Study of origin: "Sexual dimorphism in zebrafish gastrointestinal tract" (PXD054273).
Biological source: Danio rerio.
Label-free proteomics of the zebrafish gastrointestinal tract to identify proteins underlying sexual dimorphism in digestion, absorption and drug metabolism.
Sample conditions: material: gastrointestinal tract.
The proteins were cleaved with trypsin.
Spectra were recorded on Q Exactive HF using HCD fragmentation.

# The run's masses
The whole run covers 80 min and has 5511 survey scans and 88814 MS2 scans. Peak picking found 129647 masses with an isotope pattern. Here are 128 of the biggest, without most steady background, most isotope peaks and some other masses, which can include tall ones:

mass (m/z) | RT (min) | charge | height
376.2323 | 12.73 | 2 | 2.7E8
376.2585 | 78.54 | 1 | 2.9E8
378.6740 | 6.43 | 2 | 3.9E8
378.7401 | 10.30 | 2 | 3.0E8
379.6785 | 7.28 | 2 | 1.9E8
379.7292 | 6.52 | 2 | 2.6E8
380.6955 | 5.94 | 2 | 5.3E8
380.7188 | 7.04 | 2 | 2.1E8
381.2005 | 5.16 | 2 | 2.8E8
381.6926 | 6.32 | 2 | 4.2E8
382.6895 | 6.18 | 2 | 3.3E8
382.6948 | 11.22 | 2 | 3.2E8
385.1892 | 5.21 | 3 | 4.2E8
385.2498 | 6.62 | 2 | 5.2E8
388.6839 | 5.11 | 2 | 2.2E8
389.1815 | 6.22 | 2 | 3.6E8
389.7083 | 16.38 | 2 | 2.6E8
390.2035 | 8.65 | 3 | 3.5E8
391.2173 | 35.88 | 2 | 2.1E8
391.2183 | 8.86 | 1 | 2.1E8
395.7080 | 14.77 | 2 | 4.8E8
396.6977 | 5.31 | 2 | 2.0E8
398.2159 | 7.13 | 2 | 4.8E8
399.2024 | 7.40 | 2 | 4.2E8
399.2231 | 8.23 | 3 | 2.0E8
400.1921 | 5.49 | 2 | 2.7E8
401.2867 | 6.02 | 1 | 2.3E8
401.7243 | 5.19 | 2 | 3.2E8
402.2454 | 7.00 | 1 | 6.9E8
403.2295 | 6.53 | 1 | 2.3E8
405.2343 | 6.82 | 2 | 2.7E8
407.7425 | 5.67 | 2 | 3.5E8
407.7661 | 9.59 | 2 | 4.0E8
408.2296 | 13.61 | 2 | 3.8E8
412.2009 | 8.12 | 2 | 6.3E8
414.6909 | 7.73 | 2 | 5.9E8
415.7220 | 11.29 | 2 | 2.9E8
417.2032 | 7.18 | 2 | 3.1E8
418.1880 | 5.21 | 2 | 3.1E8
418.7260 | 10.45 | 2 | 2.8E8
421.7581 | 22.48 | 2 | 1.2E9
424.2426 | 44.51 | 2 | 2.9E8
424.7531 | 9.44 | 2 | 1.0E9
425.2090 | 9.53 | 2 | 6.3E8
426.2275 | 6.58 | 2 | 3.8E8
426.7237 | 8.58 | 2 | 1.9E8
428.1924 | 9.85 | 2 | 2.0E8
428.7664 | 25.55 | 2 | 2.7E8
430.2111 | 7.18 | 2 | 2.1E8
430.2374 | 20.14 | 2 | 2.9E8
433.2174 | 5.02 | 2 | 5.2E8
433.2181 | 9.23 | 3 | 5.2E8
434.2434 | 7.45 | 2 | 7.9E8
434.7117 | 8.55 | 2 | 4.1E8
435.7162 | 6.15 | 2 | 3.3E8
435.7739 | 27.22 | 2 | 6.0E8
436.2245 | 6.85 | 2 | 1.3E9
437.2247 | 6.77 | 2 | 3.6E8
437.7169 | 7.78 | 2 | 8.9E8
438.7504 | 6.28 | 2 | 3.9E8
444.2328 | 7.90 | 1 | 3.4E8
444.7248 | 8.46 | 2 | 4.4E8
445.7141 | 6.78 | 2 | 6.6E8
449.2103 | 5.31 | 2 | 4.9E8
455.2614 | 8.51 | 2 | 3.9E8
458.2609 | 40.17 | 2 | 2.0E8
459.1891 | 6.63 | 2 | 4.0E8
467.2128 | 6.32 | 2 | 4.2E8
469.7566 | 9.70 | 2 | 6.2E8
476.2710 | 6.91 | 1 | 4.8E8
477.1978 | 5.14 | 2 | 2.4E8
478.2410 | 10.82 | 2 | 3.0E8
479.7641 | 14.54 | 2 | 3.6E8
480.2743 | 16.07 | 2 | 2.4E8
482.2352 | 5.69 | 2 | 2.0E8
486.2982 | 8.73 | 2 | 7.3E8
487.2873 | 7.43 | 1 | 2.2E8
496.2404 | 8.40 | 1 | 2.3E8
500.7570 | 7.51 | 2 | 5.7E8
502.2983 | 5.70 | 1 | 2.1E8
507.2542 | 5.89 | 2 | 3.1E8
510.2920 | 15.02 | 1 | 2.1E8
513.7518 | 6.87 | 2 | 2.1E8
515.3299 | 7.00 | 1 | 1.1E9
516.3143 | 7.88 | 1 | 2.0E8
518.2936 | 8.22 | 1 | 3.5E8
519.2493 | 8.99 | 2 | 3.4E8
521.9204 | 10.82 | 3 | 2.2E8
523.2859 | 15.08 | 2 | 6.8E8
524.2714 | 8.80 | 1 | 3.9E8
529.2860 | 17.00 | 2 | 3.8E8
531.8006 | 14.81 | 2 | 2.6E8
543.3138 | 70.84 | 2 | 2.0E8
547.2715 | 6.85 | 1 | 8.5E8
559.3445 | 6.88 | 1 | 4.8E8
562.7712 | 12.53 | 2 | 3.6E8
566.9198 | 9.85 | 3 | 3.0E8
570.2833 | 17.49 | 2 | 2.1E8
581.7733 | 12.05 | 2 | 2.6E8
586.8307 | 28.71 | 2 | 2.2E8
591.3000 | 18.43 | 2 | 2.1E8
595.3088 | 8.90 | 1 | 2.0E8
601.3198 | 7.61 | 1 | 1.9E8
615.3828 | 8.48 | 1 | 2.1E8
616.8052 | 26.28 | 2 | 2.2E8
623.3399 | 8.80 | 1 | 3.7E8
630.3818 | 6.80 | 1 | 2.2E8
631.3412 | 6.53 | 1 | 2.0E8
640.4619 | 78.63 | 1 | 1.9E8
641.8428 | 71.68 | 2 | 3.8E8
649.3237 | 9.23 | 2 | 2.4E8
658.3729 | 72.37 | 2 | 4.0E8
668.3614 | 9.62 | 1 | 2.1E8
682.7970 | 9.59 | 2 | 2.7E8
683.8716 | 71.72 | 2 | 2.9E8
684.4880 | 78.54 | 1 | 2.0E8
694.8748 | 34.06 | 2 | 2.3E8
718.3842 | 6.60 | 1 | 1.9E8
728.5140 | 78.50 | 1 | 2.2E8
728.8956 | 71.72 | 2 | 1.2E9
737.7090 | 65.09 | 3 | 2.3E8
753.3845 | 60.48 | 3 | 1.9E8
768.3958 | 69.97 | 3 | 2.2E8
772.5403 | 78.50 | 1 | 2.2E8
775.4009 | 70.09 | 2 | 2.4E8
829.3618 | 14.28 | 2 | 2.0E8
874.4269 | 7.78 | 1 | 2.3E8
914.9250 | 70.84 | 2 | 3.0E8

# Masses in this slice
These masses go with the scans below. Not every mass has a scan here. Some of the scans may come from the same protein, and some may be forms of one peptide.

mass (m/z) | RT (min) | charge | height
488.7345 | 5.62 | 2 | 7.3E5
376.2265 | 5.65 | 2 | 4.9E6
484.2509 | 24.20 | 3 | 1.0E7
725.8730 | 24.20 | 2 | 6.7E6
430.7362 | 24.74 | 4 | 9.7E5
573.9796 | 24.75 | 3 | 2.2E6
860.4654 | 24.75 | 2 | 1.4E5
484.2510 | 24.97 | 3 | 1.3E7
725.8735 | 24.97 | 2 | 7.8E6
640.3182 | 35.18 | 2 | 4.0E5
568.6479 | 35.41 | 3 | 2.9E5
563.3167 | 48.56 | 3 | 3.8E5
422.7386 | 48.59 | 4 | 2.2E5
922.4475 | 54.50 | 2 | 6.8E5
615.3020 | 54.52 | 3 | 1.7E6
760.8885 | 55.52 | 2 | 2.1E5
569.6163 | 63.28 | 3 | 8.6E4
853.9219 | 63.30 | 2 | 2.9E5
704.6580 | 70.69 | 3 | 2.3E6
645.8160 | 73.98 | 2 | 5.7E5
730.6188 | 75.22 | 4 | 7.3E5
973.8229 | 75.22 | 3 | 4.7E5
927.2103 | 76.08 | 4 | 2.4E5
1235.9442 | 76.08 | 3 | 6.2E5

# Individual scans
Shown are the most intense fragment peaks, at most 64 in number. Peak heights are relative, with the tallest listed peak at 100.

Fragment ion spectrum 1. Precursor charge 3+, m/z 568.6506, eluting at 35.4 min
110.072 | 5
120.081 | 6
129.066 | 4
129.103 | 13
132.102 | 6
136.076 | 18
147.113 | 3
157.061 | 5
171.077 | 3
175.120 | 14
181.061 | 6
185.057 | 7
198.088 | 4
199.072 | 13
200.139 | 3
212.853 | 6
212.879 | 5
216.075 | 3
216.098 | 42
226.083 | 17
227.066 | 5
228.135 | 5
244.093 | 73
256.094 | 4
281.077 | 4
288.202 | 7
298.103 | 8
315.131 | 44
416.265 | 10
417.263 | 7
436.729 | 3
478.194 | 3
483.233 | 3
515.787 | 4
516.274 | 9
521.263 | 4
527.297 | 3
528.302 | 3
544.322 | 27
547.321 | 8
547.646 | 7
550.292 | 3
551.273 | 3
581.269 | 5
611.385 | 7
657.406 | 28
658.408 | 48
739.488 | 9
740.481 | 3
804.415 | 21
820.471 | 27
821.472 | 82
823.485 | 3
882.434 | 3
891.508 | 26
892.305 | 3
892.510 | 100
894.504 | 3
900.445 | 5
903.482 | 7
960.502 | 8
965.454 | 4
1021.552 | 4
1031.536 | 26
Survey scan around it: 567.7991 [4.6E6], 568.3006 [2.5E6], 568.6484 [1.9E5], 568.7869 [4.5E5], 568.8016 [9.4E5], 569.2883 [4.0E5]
Rank 1: IRDLLKPGMVTGM[+15.9949]TR (confidence 0.80) or IRDLLKPGM[+15.9949]VTGMTR (confidence 0.10)
The site of the modification is ambiguous.
Peak annotations (first sequence): y1 = 175.12, y9^2 = 483.23, y5 = 581.27, b5 = 611.39, b6 = 739.49, y9 = 965.45
Looks chimeric with: NEAYLQQLR (2+, m/z 567.80): b2 = 244.09, y2 = 288.20, b3 = 315.13, y3 = 416.27, b4 = 478.19, y4 = 544.32, y5 = 657.41, y6 = 820.47, y7 = 891.51

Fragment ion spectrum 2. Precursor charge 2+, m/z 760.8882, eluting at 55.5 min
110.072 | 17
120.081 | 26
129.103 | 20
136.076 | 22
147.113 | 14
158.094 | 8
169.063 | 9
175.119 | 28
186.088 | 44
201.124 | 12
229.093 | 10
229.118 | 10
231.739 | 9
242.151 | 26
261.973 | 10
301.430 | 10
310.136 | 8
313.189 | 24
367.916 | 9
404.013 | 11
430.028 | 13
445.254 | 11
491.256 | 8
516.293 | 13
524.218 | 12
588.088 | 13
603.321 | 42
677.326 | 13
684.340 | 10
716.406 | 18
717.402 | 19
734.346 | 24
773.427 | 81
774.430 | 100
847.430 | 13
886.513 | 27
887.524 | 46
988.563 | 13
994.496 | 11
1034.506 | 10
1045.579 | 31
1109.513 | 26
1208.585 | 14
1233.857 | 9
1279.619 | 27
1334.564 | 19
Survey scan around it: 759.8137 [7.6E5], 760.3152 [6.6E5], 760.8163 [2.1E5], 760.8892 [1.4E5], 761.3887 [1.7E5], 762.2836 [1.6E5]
Rank 1: LQAVDFIGASEQSR (confidence 0.99)
Peak annotations: imm. F = 120.08, y1-17 = 158.09, y1 = 175.12, b2 = 242.15, b3 = 313.19, y6 = 677.33, y7 = 734.35, y8 = 847.43, y9 = 994.50, y10 = 1109.51, y11 = 1208.59, y12 = 1279.62

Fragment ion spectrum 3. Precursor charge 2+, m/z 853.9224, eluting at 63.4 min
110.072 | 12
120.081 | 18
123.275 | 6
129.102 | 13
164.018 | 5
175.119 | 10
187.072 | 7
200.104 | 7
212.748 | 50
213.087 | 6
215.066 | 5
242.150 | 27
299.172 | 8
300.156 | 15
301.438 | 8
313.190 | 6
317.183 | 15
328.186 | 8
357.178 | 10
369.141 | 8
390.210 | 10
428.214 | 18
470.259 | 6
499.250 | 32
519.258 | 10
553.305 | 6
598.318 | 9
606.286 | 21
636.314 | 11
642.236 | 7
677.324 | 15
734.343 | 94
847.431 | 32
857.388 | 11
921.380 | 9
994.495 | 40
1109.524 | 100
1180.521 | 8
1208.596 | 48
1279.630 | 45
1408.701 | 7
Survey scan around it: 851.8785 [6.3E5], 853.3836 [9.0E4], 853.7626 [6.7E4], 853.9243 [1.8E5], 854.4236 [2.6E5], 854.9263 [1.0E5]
Against scan 2, this peptide measures about 186.07 Da heavier. Recurring here: that scan's y1, y6, y7, y8, y9, y10, y11 and y12. Shifted by that mass: scan 2's b2 to 428.21 (b4 here), b3 to 499.25 (b5 here).
Rank 1: ADLQAVDFIGASEQSR (confidence 0.99)
Peak annotations: imm. F = 120.08, y1 = 175.12, b2 = 187.07, internal QA = 200.10, internal LQ = 242.15, internal QAV = 299.17, b3 = 300.16, internal LQA = 313.19, internal DLQ = 357.18, y3 = 390.21, b4 = 428.21, b5 = 499.25, y4 = 519.26, b6 = 598.32, y5 = 606.29, y6 = 677.32, y7 = 734.34, y8 = 847.43, y9 = 994.50, y10 = 1109.52, y11 = 1208.60, y12 = 1279.63

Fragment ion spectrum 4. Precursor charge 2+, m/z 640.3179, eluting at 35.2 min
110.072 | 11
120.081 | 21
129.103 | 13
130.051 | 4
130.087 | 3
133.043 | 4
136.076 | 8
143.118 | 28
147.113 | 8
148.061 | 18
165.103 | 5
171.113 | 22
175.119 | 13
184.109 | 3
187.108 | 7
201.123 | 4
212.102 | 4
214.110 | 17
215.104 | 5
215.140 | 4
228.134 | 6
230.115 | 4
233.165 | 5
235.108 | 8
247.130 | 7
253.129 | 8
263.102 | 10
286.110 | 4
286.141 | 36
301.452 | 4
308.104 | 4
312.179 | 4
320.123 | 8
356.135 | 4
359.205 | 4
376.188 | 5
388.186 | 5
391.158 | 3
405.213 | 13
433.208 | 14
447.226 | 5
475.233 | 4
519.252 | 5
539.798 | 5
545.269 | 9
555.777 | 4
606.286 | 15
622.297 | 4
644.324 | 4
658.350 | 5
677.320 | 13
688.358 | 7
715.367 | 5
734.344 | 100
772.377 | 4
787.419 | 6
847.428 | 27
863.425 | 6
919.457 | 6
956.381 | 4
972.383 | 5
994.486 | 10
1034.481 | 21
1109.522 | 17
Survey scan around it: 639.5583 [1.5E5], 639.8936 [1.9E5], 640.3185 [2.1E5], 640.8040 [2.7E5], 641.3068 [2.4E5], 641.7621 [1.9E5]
Against scan 2, this peptide measures about 241.14 Da lighter. The peaks in common include scan 2's y1, y6, y7, y8 and y10.
Rank 1: AVDFIGASEQSR (confidence 0.99)
Peak annotations: imm. F = 120.08, a2 = 143.12, b2 = 171.11, y1 = 175.12, internal VD-28 = 187.11, internal VD = 215.10, internal DF-28 = 235.11, internal DF = 263.10, b3 = 286.14, internal DFI = 376.19, a4 = 405.21, b4 = 433.21, y4 = 519.25, y5 = 606.29, y6 = 677.32, y7 = 734.34, y8 = 847.43, y10 = 1109.52

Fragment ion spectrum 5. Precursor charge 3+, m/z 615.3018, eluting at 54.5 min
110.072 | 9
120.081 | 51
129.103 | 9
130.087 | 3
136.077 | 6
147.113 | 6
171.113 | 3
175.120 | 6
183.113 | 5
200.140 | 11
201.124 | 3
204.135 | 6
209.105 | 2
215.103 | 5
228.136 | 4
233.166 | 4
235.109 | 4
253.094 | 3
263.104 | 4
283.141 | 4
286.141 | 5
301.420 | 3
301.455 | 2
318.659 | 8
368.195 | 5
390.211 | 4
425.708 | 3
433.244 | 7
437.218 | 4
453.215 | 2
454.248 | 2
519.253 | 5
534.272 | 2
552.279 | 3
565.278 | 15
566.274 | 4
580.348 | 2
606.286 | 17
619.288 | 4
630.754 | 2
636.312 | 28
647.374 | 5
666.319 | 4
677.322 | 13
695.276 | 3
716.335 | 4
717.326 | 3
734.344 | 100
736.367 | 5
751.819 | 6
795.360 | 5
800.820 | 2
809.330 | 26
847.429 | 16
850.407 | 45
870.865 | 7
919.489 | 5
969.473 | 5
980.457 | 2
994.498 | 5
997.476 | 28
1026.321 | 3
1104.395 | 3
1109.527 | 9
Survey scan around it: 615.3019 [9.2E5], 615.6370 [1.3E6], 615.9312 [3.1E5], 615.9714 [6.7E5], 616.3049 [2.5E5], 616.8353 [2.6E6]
Compared with scan 3, the neutral mass is about 137.05 Da heavier. Shared peaks include scan 3's y3, y4, y5, y6, y7, y8, y9 and y10. Shifted by that mass: scan 3's b3 to 437.22 (b4 here), b4 to 565.28 (b5 here), b5 to 636.31 (b6 here).
Rank 1: HADLQAVDFIGASEQSR (confidence 0.99)
Peak annotations: imm. H = 110.07, imm. F = 120.08, internal AV = 171.11, y1 = 175.12, b2 = 209.11, internal VD = 215.10, internal DF-28 = 235.11, internal DF = 263.10, b5^2 = 283.14, internal AVD = 286.14, b6^2 = 318.66, b7^2 = 368.20, y3 = 390.21, b8^2 = 425.71, b4 = 437.22, y4 = 519.25, b5 = 565.28, y5 = 606.29, b6-17 = 619.29, b6 = 636.31, y6 = 677.32, y7-18 = 716.34, y7 = 734.34, y8 = 847.43, b8 = 850.41, b9-17 = 980.46, y9 = 994.50, b9 = 997.48, y10 = 1109.53

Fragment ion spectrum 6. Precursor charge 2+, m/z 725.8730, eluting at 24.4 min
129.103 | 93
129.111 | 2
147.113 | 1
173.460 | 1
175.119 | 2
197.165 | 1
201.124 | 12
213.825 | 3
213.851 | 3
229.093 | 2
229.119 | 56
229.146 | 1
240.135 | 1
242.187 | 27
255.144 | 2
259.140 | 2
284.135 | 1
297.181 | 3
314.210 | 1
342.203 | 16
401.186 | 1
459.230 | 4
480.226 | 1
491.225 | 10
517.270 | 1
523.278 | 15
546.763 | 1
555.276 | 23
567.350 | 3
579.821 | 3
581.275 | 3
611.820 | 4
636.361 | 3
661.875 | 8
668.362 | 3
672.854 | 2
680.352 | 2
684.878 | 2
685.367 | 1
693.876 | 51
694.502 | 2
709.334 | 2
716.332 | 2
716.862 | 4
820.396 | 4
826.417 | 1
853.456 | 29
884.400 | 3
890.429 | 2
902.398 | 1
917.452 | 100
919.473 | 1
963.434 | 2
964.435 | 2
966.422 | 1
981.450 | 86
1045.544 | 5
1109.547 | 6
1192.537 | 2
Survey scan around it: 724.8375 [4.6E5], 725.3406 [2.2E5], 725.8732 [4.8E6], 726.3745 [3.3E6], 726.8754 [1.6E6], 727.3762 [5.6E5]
Rank 1: DLLKPGM[+15.9949]VTGM[+15.9949]TR (confidence 0.99)
Peak annotations: y1 = 175.12, a2 = 201.12, b2 = 229.12, internal LK = 242.19, y2-17 = 259.14, a3 = 314.21, b3 = 342.20, internal PGM[+15.9949]V = 401.19, y9-64^2 = 459.23, y4 = 480.23, y9^2 = 491.23, y5-64 = 517.27, y10-64^2 = 523.28, y10-17^2 = 546.76, y10^2 = 555.28, b5 = 567.35, y11-64^2 = 579.82, y5 = 581.28, y11^2 = 611.82, y12-64^2 = 636.36, y12^2 = 668.36, precursor-64^2 = 693.88, precursor-18^2 = 716.86, y8-64 = 820.40, b8-17 = 853.46, y8 = 884.40, y9-64 = 917.45, y9-18 = 963.43, y9-17 = 964.44, y9 = 981.45, y10-64 = 1045.54, y10 = 1109.55

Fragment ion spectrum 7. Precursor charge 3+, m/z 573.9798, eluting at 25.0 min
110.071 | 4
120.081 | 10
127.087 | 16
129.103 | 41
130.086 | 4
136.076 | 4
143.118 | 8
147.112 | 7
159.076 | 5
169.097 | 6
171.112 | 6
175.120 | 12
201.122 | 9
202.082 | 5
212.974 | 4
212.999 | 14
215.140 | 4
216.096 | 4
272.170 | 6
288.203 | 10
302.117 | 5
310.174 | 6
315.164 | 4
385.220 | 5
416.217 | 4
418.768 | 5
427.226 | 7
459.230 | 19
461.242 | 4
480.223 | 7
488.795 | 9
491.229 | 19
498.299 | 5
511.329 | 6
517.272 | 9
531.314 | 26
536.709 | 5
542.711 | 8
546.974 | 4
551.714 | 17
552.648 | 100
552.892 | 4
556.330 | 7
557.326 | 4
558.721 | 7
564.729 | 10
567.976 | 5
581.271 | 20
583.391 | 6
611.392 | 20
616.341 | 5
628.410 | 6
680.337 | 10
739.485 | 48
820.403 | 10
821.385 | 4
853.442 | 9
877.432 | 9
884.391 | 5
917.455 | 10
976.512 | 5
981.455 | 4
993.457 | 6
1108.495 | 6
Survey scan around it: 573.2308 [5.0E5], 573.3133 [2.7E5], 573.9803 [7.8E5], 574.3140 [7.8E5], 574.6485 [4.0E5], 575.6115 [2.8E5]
Compared with scan 6, this peptide measures about 269.19 Da heavier. Shared peaks include scan 6's y1, y4, y5, y8, y9 and y9^2. Shifted by that mass: scan 6's b2 to 498.30 (b4 here), b3 to 611.39 (b5 here).
Rank 1: IRDLLKPGM[+15.9949]VTGM[+15.9949]TR (confidence 0.99)
Peak annotations: b2-17^2 = 127.09, y1 = 175.12, internal PGM[+15.9949] = 302.12, b3 = 385.22, b7^2 = 418.77, y9-64^2 = 459.23, y4 = 480.22, y9^2 = 491.23, b4 = 498.30, y5-64 = 517.27, precursor-64^3 = 552.65, precursor-18^3 = 567.98, y5 = 581.27, a5 = 583.39, b5 = 611.39, y6-64 = 616.34, y6 = 680.34, b6 = 739.49, y8-64 = 820.40, y8 = 884.39, y9-64 = 917.46, y9 = 981.46

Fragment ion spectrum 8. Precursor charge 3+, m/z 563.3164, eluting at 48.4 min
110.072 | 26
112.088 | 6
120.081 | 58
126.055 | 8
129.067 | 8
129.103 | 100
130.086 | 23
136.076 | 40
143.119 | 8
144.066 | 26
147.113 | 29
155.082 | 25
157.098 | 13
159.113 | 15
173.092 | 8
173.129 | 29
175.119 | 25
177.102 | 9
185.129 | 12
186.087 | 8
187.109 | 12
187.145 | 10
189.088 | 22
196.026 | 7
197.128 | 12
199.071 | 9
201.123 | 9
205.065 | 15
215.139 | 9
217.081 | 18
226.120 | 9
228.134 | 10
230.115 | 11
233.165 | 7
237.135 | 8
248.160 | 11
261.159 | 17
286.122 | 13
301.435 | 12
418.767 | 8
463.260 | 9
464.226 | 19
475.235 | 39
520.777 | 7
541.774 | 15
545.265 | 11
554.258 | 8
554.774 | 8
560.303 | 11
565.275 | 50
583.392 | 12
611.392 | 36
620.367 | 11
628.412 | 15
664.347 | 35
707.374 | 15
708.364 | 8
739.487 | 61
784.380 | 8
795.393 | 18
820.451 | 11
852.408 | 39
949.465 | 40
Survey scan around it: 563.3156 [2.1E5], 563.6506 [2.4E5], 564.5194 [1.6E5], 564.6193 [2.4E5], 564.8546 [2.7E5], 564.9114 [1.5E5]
Relative to scan 7, this peptide measures about 31.99 Da lighter. Recurring here: scan 7's b5, b6, b7^2 and y1. Shifted by that mass, divided by the ion's charge: scan 7's y8 to 852.41, y9 to 949.47, y9^2 to 475.24.
Rank 1: IRDLLKPGMVTGMTR (confidence 0.99)
Peak annotations: imm. R-17 = 112.09, y1 = 175.12, internal PGM = 286.12, b7^2 = 418.77, y4 = 464.23, y9^2 = 475.24, y5 = 565.28, a5 = 583.39, b5 = 611.39, y6 = 664.35, b6 = 739.49, y7 = 795.39, y8 = 852.41, y9 = 949.47

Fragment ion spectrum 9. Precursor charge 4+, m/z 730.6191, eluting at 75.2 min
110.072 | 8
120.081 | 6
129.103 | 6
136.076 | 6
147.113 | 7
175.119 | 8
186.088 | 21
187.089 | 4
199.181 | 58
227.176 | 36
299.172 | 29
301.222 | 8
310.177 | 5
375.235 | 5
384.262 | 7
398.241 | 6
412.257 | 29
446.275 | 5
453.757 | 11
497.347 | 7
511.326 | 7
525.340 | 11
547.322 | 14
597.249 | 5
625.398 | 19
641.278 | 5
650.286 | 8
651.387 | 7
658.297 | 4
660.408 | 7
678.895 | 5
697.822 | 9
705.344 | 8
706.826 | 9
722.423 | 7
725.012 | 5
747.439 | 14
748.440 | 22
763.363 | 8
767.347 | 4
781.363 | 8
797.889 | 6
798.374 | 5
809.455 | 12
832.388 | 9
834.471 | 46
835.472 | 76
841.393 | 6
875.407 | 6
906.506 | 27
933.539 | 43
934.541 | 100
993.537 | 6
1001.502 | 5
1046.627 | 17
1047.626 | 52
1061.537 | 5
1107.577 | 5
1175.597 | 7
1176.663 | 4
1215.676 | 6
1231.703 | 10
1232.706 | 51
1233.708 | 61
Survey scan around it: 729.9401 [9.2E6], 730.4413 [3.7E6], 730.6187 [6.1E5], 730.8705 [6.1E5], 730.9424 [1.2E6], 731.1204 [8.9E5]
Rank 1: SSVSDVHSHFESLISSINSPSASYILR (confidence 0.90)
Peak annotations: imm. H = 110.07, imm. F = 120.08, imm. Y = 136.08, y1 = 175.12, y3-17 = 384.26, y8^2 = 453.76, y4-17 = 547.32, b12-18^2 = 641.28, b12^2 = 650.29, y5 = 651.39, b13-18^2 = 697.82, b13^2 = 706.83, y6 = 722.42, b14^2 = 763.36, b15-18^2 = 797.89, y7 = 809.46, b16-18^2 = 841.39, y8 = 906.51, y9 = 993.54, y10 = 1107.58

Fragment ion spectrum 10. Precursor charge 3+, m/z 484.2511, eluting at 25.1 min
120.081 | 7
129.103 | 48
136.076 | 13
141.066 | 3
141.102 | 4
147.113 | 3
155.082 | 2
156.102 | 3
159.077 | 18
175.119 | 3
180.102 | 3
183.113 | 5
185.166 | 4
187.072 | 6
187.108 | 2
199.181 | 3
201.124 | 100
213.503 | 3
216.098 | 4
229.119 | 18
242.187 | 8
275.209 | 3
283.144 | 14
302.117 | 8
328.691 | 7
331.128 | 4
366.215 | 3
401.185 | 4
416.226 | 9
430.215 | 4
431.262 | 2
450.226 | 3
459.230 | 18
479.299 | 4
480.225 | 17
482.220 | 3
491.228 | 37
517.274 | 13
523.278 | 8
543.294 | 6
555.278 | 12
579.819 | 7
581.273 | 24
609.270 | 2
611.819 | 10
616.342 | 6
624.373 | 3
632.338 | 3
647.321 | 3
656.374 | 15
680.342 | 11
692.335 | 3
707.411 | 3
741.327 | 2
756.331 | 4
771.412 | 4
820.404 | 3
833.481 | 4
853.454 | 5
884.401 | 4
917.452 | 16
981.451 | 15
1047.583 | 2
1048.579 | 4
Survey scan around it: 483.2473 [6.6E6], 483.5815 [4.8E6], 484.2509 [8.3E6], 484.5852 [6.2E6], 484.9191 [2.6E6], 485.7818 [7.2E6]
Same neutral mass as scan 6, in a different charge state. Shared peaks include that scan's y1, y4, y5, y8, y9, y9^2, y10^2 and y11^2.
Rank 1: DLLKPGM[+15.9949]VTGM[+15.9949]TR (confidence 0.99)
Peak annotations: internal TG-18 = 141.07, internal PG = 155.08, internal TG = 159.08, y1 = 175.12, a2 = 201.12, b2 = 229.12, internal LK = 242.19, internal PGM[+15.9949] = 302.12, internal PGM[+15.9949]V = 401.19, y4-64 = 416.23, internal KPGM[+15.9949] = 430.22, y9-64^2 = 459.23, y4 = 480.23, y9-18^2 = 482.22, y9^2 = 491.23, y5-64 = 517.27, y10-64^2 = 523.28, y10^2 = 555.28, y11-64^2 = 579.82, y5 = 581.27, y11^2 = 611.82, y6-64 = 616.34, b6 = 624.37, y6 = 680.34, b7-64 = 707.41, b7 = 771.41, y8-64 = 820.40, b8-17 = 853.45, y8 = 884.40, y9-64 = 917.45, y9 = 981.45

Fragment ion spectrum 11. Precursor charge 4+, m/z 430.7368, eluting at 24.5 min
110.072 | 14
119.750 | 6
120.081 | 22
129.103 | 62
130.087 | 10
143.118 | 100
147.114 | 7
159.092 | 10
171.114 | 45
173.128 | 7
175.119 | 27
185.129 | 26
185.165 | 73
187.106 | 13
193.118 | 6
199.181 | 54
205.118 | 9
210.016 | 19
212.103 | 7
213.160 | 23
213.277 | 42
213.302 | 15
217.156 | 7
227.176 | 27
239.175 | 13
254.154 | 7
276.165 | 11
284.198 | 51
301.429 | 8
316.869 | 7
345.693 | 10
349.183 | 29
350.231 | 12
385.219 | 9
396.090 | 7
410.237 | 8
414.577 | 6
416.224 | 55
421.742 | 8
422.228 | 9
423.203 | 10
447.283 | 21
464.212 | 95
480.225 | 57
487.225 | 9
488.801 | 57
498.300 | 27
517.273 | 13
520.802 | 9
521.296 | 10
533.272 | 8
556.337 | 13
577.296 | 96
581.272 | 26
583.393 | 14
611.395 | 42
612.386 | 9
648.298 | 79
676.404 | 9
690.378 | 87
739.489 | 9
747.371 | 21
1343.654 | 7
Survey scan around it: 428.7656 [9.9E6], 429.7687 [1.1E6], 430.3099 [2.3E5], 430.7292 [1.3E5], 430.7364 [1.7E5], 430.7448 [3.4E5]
The same neutral mass as scan 7, at another charge. Shared peaks include scan 7's b3, b4, b5, b6, y1, y4 and y5.
Rank 1: IRDLLKPGM[+15.9949]VTGM[+15.9949]TR (confidence 0.99)
Peak annotations: y1 = 175.12, y3^2 = 212.10, y2 = 276.17, b3 = 385.22, y4-64 = 416.22, y3 = 423.20, b8^2 = 447.28, y4 = 480.23, b4 = 498.30, y5-64 = 517.27, b9^2 = 520.80, y5 = 581.27, a5 = 583.39, b5 = 611.40, b6 = 739.49

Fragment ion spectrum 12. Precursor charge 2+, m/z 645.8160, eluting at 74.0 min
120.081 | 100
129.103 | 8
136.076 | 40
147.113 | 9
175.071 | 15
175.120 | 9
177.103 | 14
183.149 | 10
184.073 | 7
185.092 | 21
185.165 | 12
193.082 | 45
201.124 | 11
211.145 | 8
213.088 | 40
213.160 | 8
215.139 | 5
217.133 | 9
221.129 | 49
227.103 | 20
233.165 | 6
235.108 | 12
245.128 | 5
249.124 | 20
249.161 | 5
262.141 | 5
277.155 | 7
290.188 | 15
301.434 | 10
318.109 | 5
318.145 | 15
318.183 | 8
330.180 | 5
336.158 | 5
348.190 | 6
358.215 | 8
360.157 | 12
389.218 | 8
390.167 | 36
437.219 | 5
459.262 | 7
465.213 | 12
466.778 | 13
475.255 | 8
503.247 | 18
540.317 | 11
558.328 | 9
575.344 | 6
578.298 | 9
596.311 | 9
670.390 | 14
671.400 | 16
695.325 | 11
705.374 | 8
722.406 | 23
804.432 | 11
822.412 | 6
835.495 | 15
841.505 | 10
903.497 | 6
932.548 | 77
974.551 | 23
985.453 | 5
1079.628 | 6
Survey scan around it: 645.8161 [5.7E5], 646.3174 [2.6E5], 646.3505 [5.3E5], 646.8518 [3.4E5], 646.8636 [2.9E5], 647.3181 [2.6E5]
Rank 1: TFSFLPEYLSS (confidence 0.99)
Peak annotations: imm. F = 120.08, imm. Y = 136.08, y2-18 = 175.07, y2 = 193.08, a2 = 221.13, b2 = 249.12, b3-18 = 318.15, internal SFL-18 = 330.18, b3 = 336.16, internal SFL = 348.19, internal FLP = 358.22, internal PEY = 390.17, b4-18 = 465.21, internal LPEY = 503.25, b5-18 = 578.30, b5 = 596.31, y6 = 695.33, b7 = 822.41, b8 = 985.45

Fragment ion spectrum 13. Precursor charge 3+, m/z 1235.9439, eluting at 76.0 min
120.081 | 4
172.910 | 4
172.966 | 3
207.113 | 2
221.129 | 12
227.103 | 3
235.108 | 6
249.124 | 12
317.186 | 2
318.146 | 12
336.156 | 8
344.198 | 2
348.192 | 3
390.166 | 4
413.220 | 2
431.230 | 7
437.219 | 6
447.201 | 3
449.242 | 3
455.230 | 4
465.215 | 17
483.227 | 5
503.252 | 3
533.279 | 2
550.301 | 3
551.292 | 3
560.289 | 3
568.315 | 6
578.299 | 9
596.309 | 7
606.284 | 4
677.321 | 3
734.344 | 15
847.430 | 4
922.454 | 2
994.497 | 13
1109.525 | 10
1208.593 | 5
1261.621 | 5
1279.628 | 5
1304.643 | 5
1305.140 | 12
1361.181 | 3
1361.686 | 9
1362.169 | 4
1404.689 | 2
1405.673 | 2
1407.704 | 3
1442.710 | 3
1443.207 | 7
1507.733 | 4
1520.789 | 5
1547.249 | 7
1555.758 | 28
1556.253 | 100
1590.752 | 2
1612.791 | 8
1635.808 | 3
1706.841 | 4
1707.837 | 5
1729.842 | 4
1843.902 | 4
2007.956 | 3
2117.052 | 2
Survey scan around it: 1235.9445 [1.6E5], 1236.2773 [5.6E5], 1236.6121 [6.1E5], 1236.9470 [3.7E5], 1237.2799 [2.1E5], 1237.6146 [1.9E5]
Relative to scan 5, the neutral mass is about 1861.93 Da heavier. Recurring here: scan 5's y5, y6, y7, y8, y9 and y10.
Rank 1: TFSFLPEYLSSSLNLYHADLQAVDFIGASEQSR (confidence 0.99)
Peak annotations: imm. F = 120.08, internal FS-28 = 207.11, a2 = 221.13, internal PE = 227.10, internal FS = 235.11, b2 = 249.12, b3-18 = 318.15, b3 = 336.16, internal SFL = 348.19, internal PEY = 390.17, a4 = 455.23, b4-18 = 465.22, b4 = 483.23, internal LPEY = 503.25, a5 = 568.32, b5-18 = 578.30, b5 = 596.31, y5 = 606.28, y6 = 677.32, y7 = 734.34, y8 = 847.43, y17^2 = 922.45, y9 = 994.50, y10 = 1109.53, y11 = 1208.59, y12-18 = 1261.62, y12 = 1279.63, y24^2 = 1304.64, y24^2 M+1 = 1305.14, y25^2 = 1361.18, y25^2 M+1 = 1361.69, y13 = 1407.70, y26^2 = 1442.71, y26^2 M+1 = 1443.21, y14 = 1520.79, y28-17^2 = 1547.25, y28^2 = 1555.76, y28^2 M+1 = 1556.25, y15 = 1635.81, y16 = 1706.84, y16 M+1 = 1707.84, y17 = 1843.90

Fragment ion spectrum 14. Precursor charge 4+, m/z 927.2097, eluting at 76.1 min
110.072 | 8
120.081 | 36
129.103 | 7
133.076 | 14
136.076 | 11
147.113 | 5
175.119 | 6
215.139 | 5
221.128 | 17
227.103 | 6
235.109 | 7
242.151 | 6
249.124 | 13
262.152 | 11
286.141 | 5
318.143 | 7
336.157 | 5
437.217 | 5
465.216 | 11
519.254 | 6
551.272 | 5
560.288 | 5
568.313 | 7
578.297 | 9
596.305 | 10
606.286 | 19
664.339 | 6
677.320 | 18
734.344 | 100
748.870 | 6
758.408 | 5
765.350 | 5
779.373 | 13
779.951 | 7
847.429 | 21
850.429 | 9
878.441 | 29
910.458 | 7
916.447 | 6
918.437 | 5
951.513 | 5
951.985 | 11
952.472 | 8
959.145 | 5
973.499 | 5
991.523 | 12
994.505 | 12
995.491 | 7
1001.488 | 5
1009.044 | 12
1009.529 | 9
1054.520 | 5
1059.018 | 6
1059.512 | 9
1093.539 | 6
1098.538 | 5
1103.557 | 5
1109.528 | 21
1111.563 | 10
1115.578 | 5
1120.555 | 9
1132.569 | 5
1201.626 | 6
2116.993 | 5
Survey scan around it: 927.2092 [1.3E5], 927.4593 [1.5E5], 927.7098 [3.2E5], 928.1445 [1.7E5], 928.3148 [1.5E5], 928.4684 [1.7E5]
The same neutral mass as scan 13, in a different charge state and at about the same time. The peaks in common include that scan's b3, b5, y5, y6, y7, y8, y9 and y10.
Rank 1: TFSFLPEYLSSSLNLYHADLQAVDFIGASEQSR (confidence 0.90)
Peak annotations: imm. H = 110.07, imm. F = 120.08, imm. Y = 136.08, y1 = 175.12, a2 = 221.13, internal PE = 227.10, internal FS = 235.11, internal LQ = 242.15, b2 = 249.12, y2 = 262.15, internal AVD = 286.14, b3-18 = 318.14, b3 = 336.16, internal HADL = 437.22, b4-18 = 465.22, y4 = 519.25, a5 = 568.31, b5-18 = 578.30, b5 = 596.31, y5 = 606.29, y6 = 677.32, y7 = 734.34, y8 = 847.43, y9 = 994.51, b19^2 = 1093.54, y10 = 1109.53

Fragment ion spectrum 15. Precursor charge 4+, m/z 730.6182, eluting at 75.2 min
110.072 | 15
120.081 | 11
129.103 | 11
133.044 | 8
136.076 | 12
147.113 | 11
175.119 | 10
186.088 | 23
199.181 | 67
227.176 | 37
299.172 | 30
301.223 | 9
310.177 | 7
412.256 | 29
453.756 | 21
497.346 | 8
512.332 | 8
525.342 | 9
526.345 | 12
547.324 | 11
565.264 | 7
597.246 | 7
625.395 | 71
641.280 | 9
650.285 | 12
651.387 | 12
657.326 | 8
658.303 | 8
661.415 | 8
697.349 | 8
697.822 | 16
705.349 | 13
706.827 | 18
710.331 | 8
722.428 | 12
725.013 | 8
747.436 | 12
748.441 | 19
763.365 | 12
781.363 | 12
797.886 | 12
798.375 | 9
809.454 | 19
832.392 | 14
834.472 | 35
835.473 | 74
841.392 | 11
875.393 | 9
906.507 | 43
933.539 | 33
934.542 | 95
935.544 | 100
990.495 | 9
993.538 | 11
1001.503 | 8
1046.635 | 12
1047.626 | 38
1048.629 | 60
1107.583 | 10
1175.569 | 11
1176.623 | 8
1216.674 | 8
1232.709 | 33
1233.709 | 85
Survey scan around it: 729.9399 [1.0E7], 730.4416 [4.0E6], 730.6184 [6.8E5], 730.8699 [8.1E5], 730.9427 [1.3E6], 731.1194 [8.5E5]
The same precursor as scan 9 and at about the same time. The peaks in common include scan 9's y1, y5, y6, y7, y8, y8^2, y9 and y10.
Rank 1: SSVSDVHSHFESLISSINSPSASYILR (confidence 0.90)
Peak annotations: imm. H = 110.07, imm. F = 120.08, imm. Y = 136.08, y1 = 175.12, y8^2 = 453.76, y4-17 = 547.32, b12-18^2 = 641.28, b12^2 = 650.29, y5 = 651.39, b13-18^2 = 697.82, b13^2 = 706.83, y6 = 722.43, b14^2 = 763.37, b15-18^2 = 797.89, y7 = 809.45, b16-18^2 = 841.39, y8 = 906.51, y9 = 993.54, y10 = 1107.58

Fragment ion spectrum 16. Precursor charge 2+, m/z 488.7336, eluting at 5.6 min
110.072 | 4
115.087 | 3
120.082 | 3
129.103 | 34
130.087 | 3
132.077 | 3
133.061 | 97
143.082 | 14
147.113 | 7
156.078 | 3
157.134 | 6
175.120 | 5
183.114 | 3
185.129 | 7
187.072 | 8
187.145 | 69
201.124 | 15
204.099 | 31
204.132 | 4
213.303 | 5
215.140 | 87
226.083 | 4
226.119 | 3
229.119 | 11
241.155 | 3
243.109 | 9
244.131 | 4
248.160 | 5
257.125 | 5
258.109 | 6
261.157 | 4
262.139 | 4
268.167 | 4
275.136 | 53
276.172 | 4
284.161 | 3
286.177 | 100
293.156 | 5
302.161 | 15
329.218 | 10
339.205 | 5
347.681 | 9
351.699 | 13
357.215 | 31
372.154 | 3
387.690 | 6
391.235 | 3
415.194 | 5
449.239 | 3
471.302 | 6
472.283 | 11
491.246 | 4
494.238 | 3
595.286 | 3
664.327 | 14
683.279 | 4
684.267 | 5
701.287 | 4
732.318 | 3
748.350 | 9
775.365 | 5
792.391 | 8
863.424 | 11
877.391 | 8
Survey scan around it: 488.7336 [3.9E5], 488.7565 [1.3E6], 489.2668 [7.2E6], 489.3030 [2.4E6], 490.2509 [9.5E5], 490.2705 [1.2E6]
Rank 1: VEEQTENK (confidence 0.80)
Peak annotations: y1-18 = 129.10, y1-17 = 130.09, y1 = 147.11, a2 = 201.12, b2 = 229.12, y2-17 = 244.13, y2 = 261.16, y4 = 491.25, y6 = 748.35, y7 = 877.39

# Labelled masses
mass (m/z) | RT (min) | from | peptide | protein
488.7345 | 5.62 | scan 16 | VEEQTENK (uncertain) | serpinb1, if the peptide is right
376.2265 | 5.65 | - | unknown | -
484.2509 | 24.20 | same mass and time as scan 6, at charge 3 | DLLKPGM[+15.9949]VTGM[+15.9949]TR | serpinb1
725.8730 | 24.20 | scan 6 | DLLKPGM[+15.9949]VTGM[+15.9949]TR | serpinb1
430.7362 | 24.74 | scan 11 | IRDLLKPGM[+15.9949]VTGM[+15.9949]TR | serpinb1
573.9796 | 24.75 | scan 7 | IRDLLKPGM[+15.9949]VTGM[+15.9949]TR | serpinb1
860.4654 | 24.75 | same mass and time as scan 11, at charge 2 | IRDLLKPGM[+15.9949]VTGM[+15.9949]TR | serpinb1
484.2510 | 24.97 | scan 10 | DLLKPGM[+15.9949]VTGM[+15.9949]TR | serpinb1
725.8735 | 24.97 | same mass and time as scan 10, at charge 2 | DLLKPGM[+15.9949]VTGM[+15.9949]TR | serpinb1
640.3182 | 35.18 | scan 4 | AVDFIGASEQSR | serpinb1
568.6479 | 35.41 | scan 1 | IRDLLKPGMVTGM[+15.9949]TR (site uncertain) | serpinb1
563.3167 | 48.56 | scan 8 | IRDLLKPGMVTGMTR | serpinb1
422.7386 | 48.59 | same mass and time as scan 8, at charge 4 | IRDLLKPGMVTGMTR | serpinb1
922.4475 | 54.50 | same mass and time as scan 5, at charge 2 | HADLQAVDFIGASEQSR | serpinb1
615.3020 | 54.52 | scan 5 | HADLQAVDFIGASEQSR | serpinb1
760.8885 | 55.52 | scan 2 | LQAVDFIGASEQSR | serpinb1
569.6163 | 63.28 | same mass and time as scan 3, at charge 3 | ADLQAVDFIGASEQSR | serpinb1
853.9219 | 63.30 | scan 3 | ADLQAVDFIGASEQSR | serpinb1
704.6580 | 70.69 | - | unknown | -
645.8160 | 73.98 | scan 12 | TFSFLPEYLSS | serpinb1
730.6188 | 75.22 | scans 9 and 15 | SSVSDVHSHFESLISSINSPSASYILR | serpinb1
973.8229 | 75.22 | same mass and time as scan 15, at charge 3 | SSVSDVHSHFESLISSINSPSASYILR | serpinb1
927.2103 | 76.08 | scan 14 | TFSFLPEYLSSSLNLYHADLQAVDFIGASEQSR | serpinb1
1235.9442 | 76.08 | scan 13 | TFSFLPEYLSSSLNLYHADLQAVDFIGASEQSR | serpinb1

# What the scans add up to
- Scans 1, 2, 3, 4, 5, 6, 7, 8, 9, 10, 11, 12, 13, 14 and 15: 9 peptides of Leukocyte elastase inhibitor isoform X1 (serpinb1, A0AC58I2K6). These scans cover residues 61-87, 97-129 and 144-158 of its 380 residues. Scan 16 may belong here too.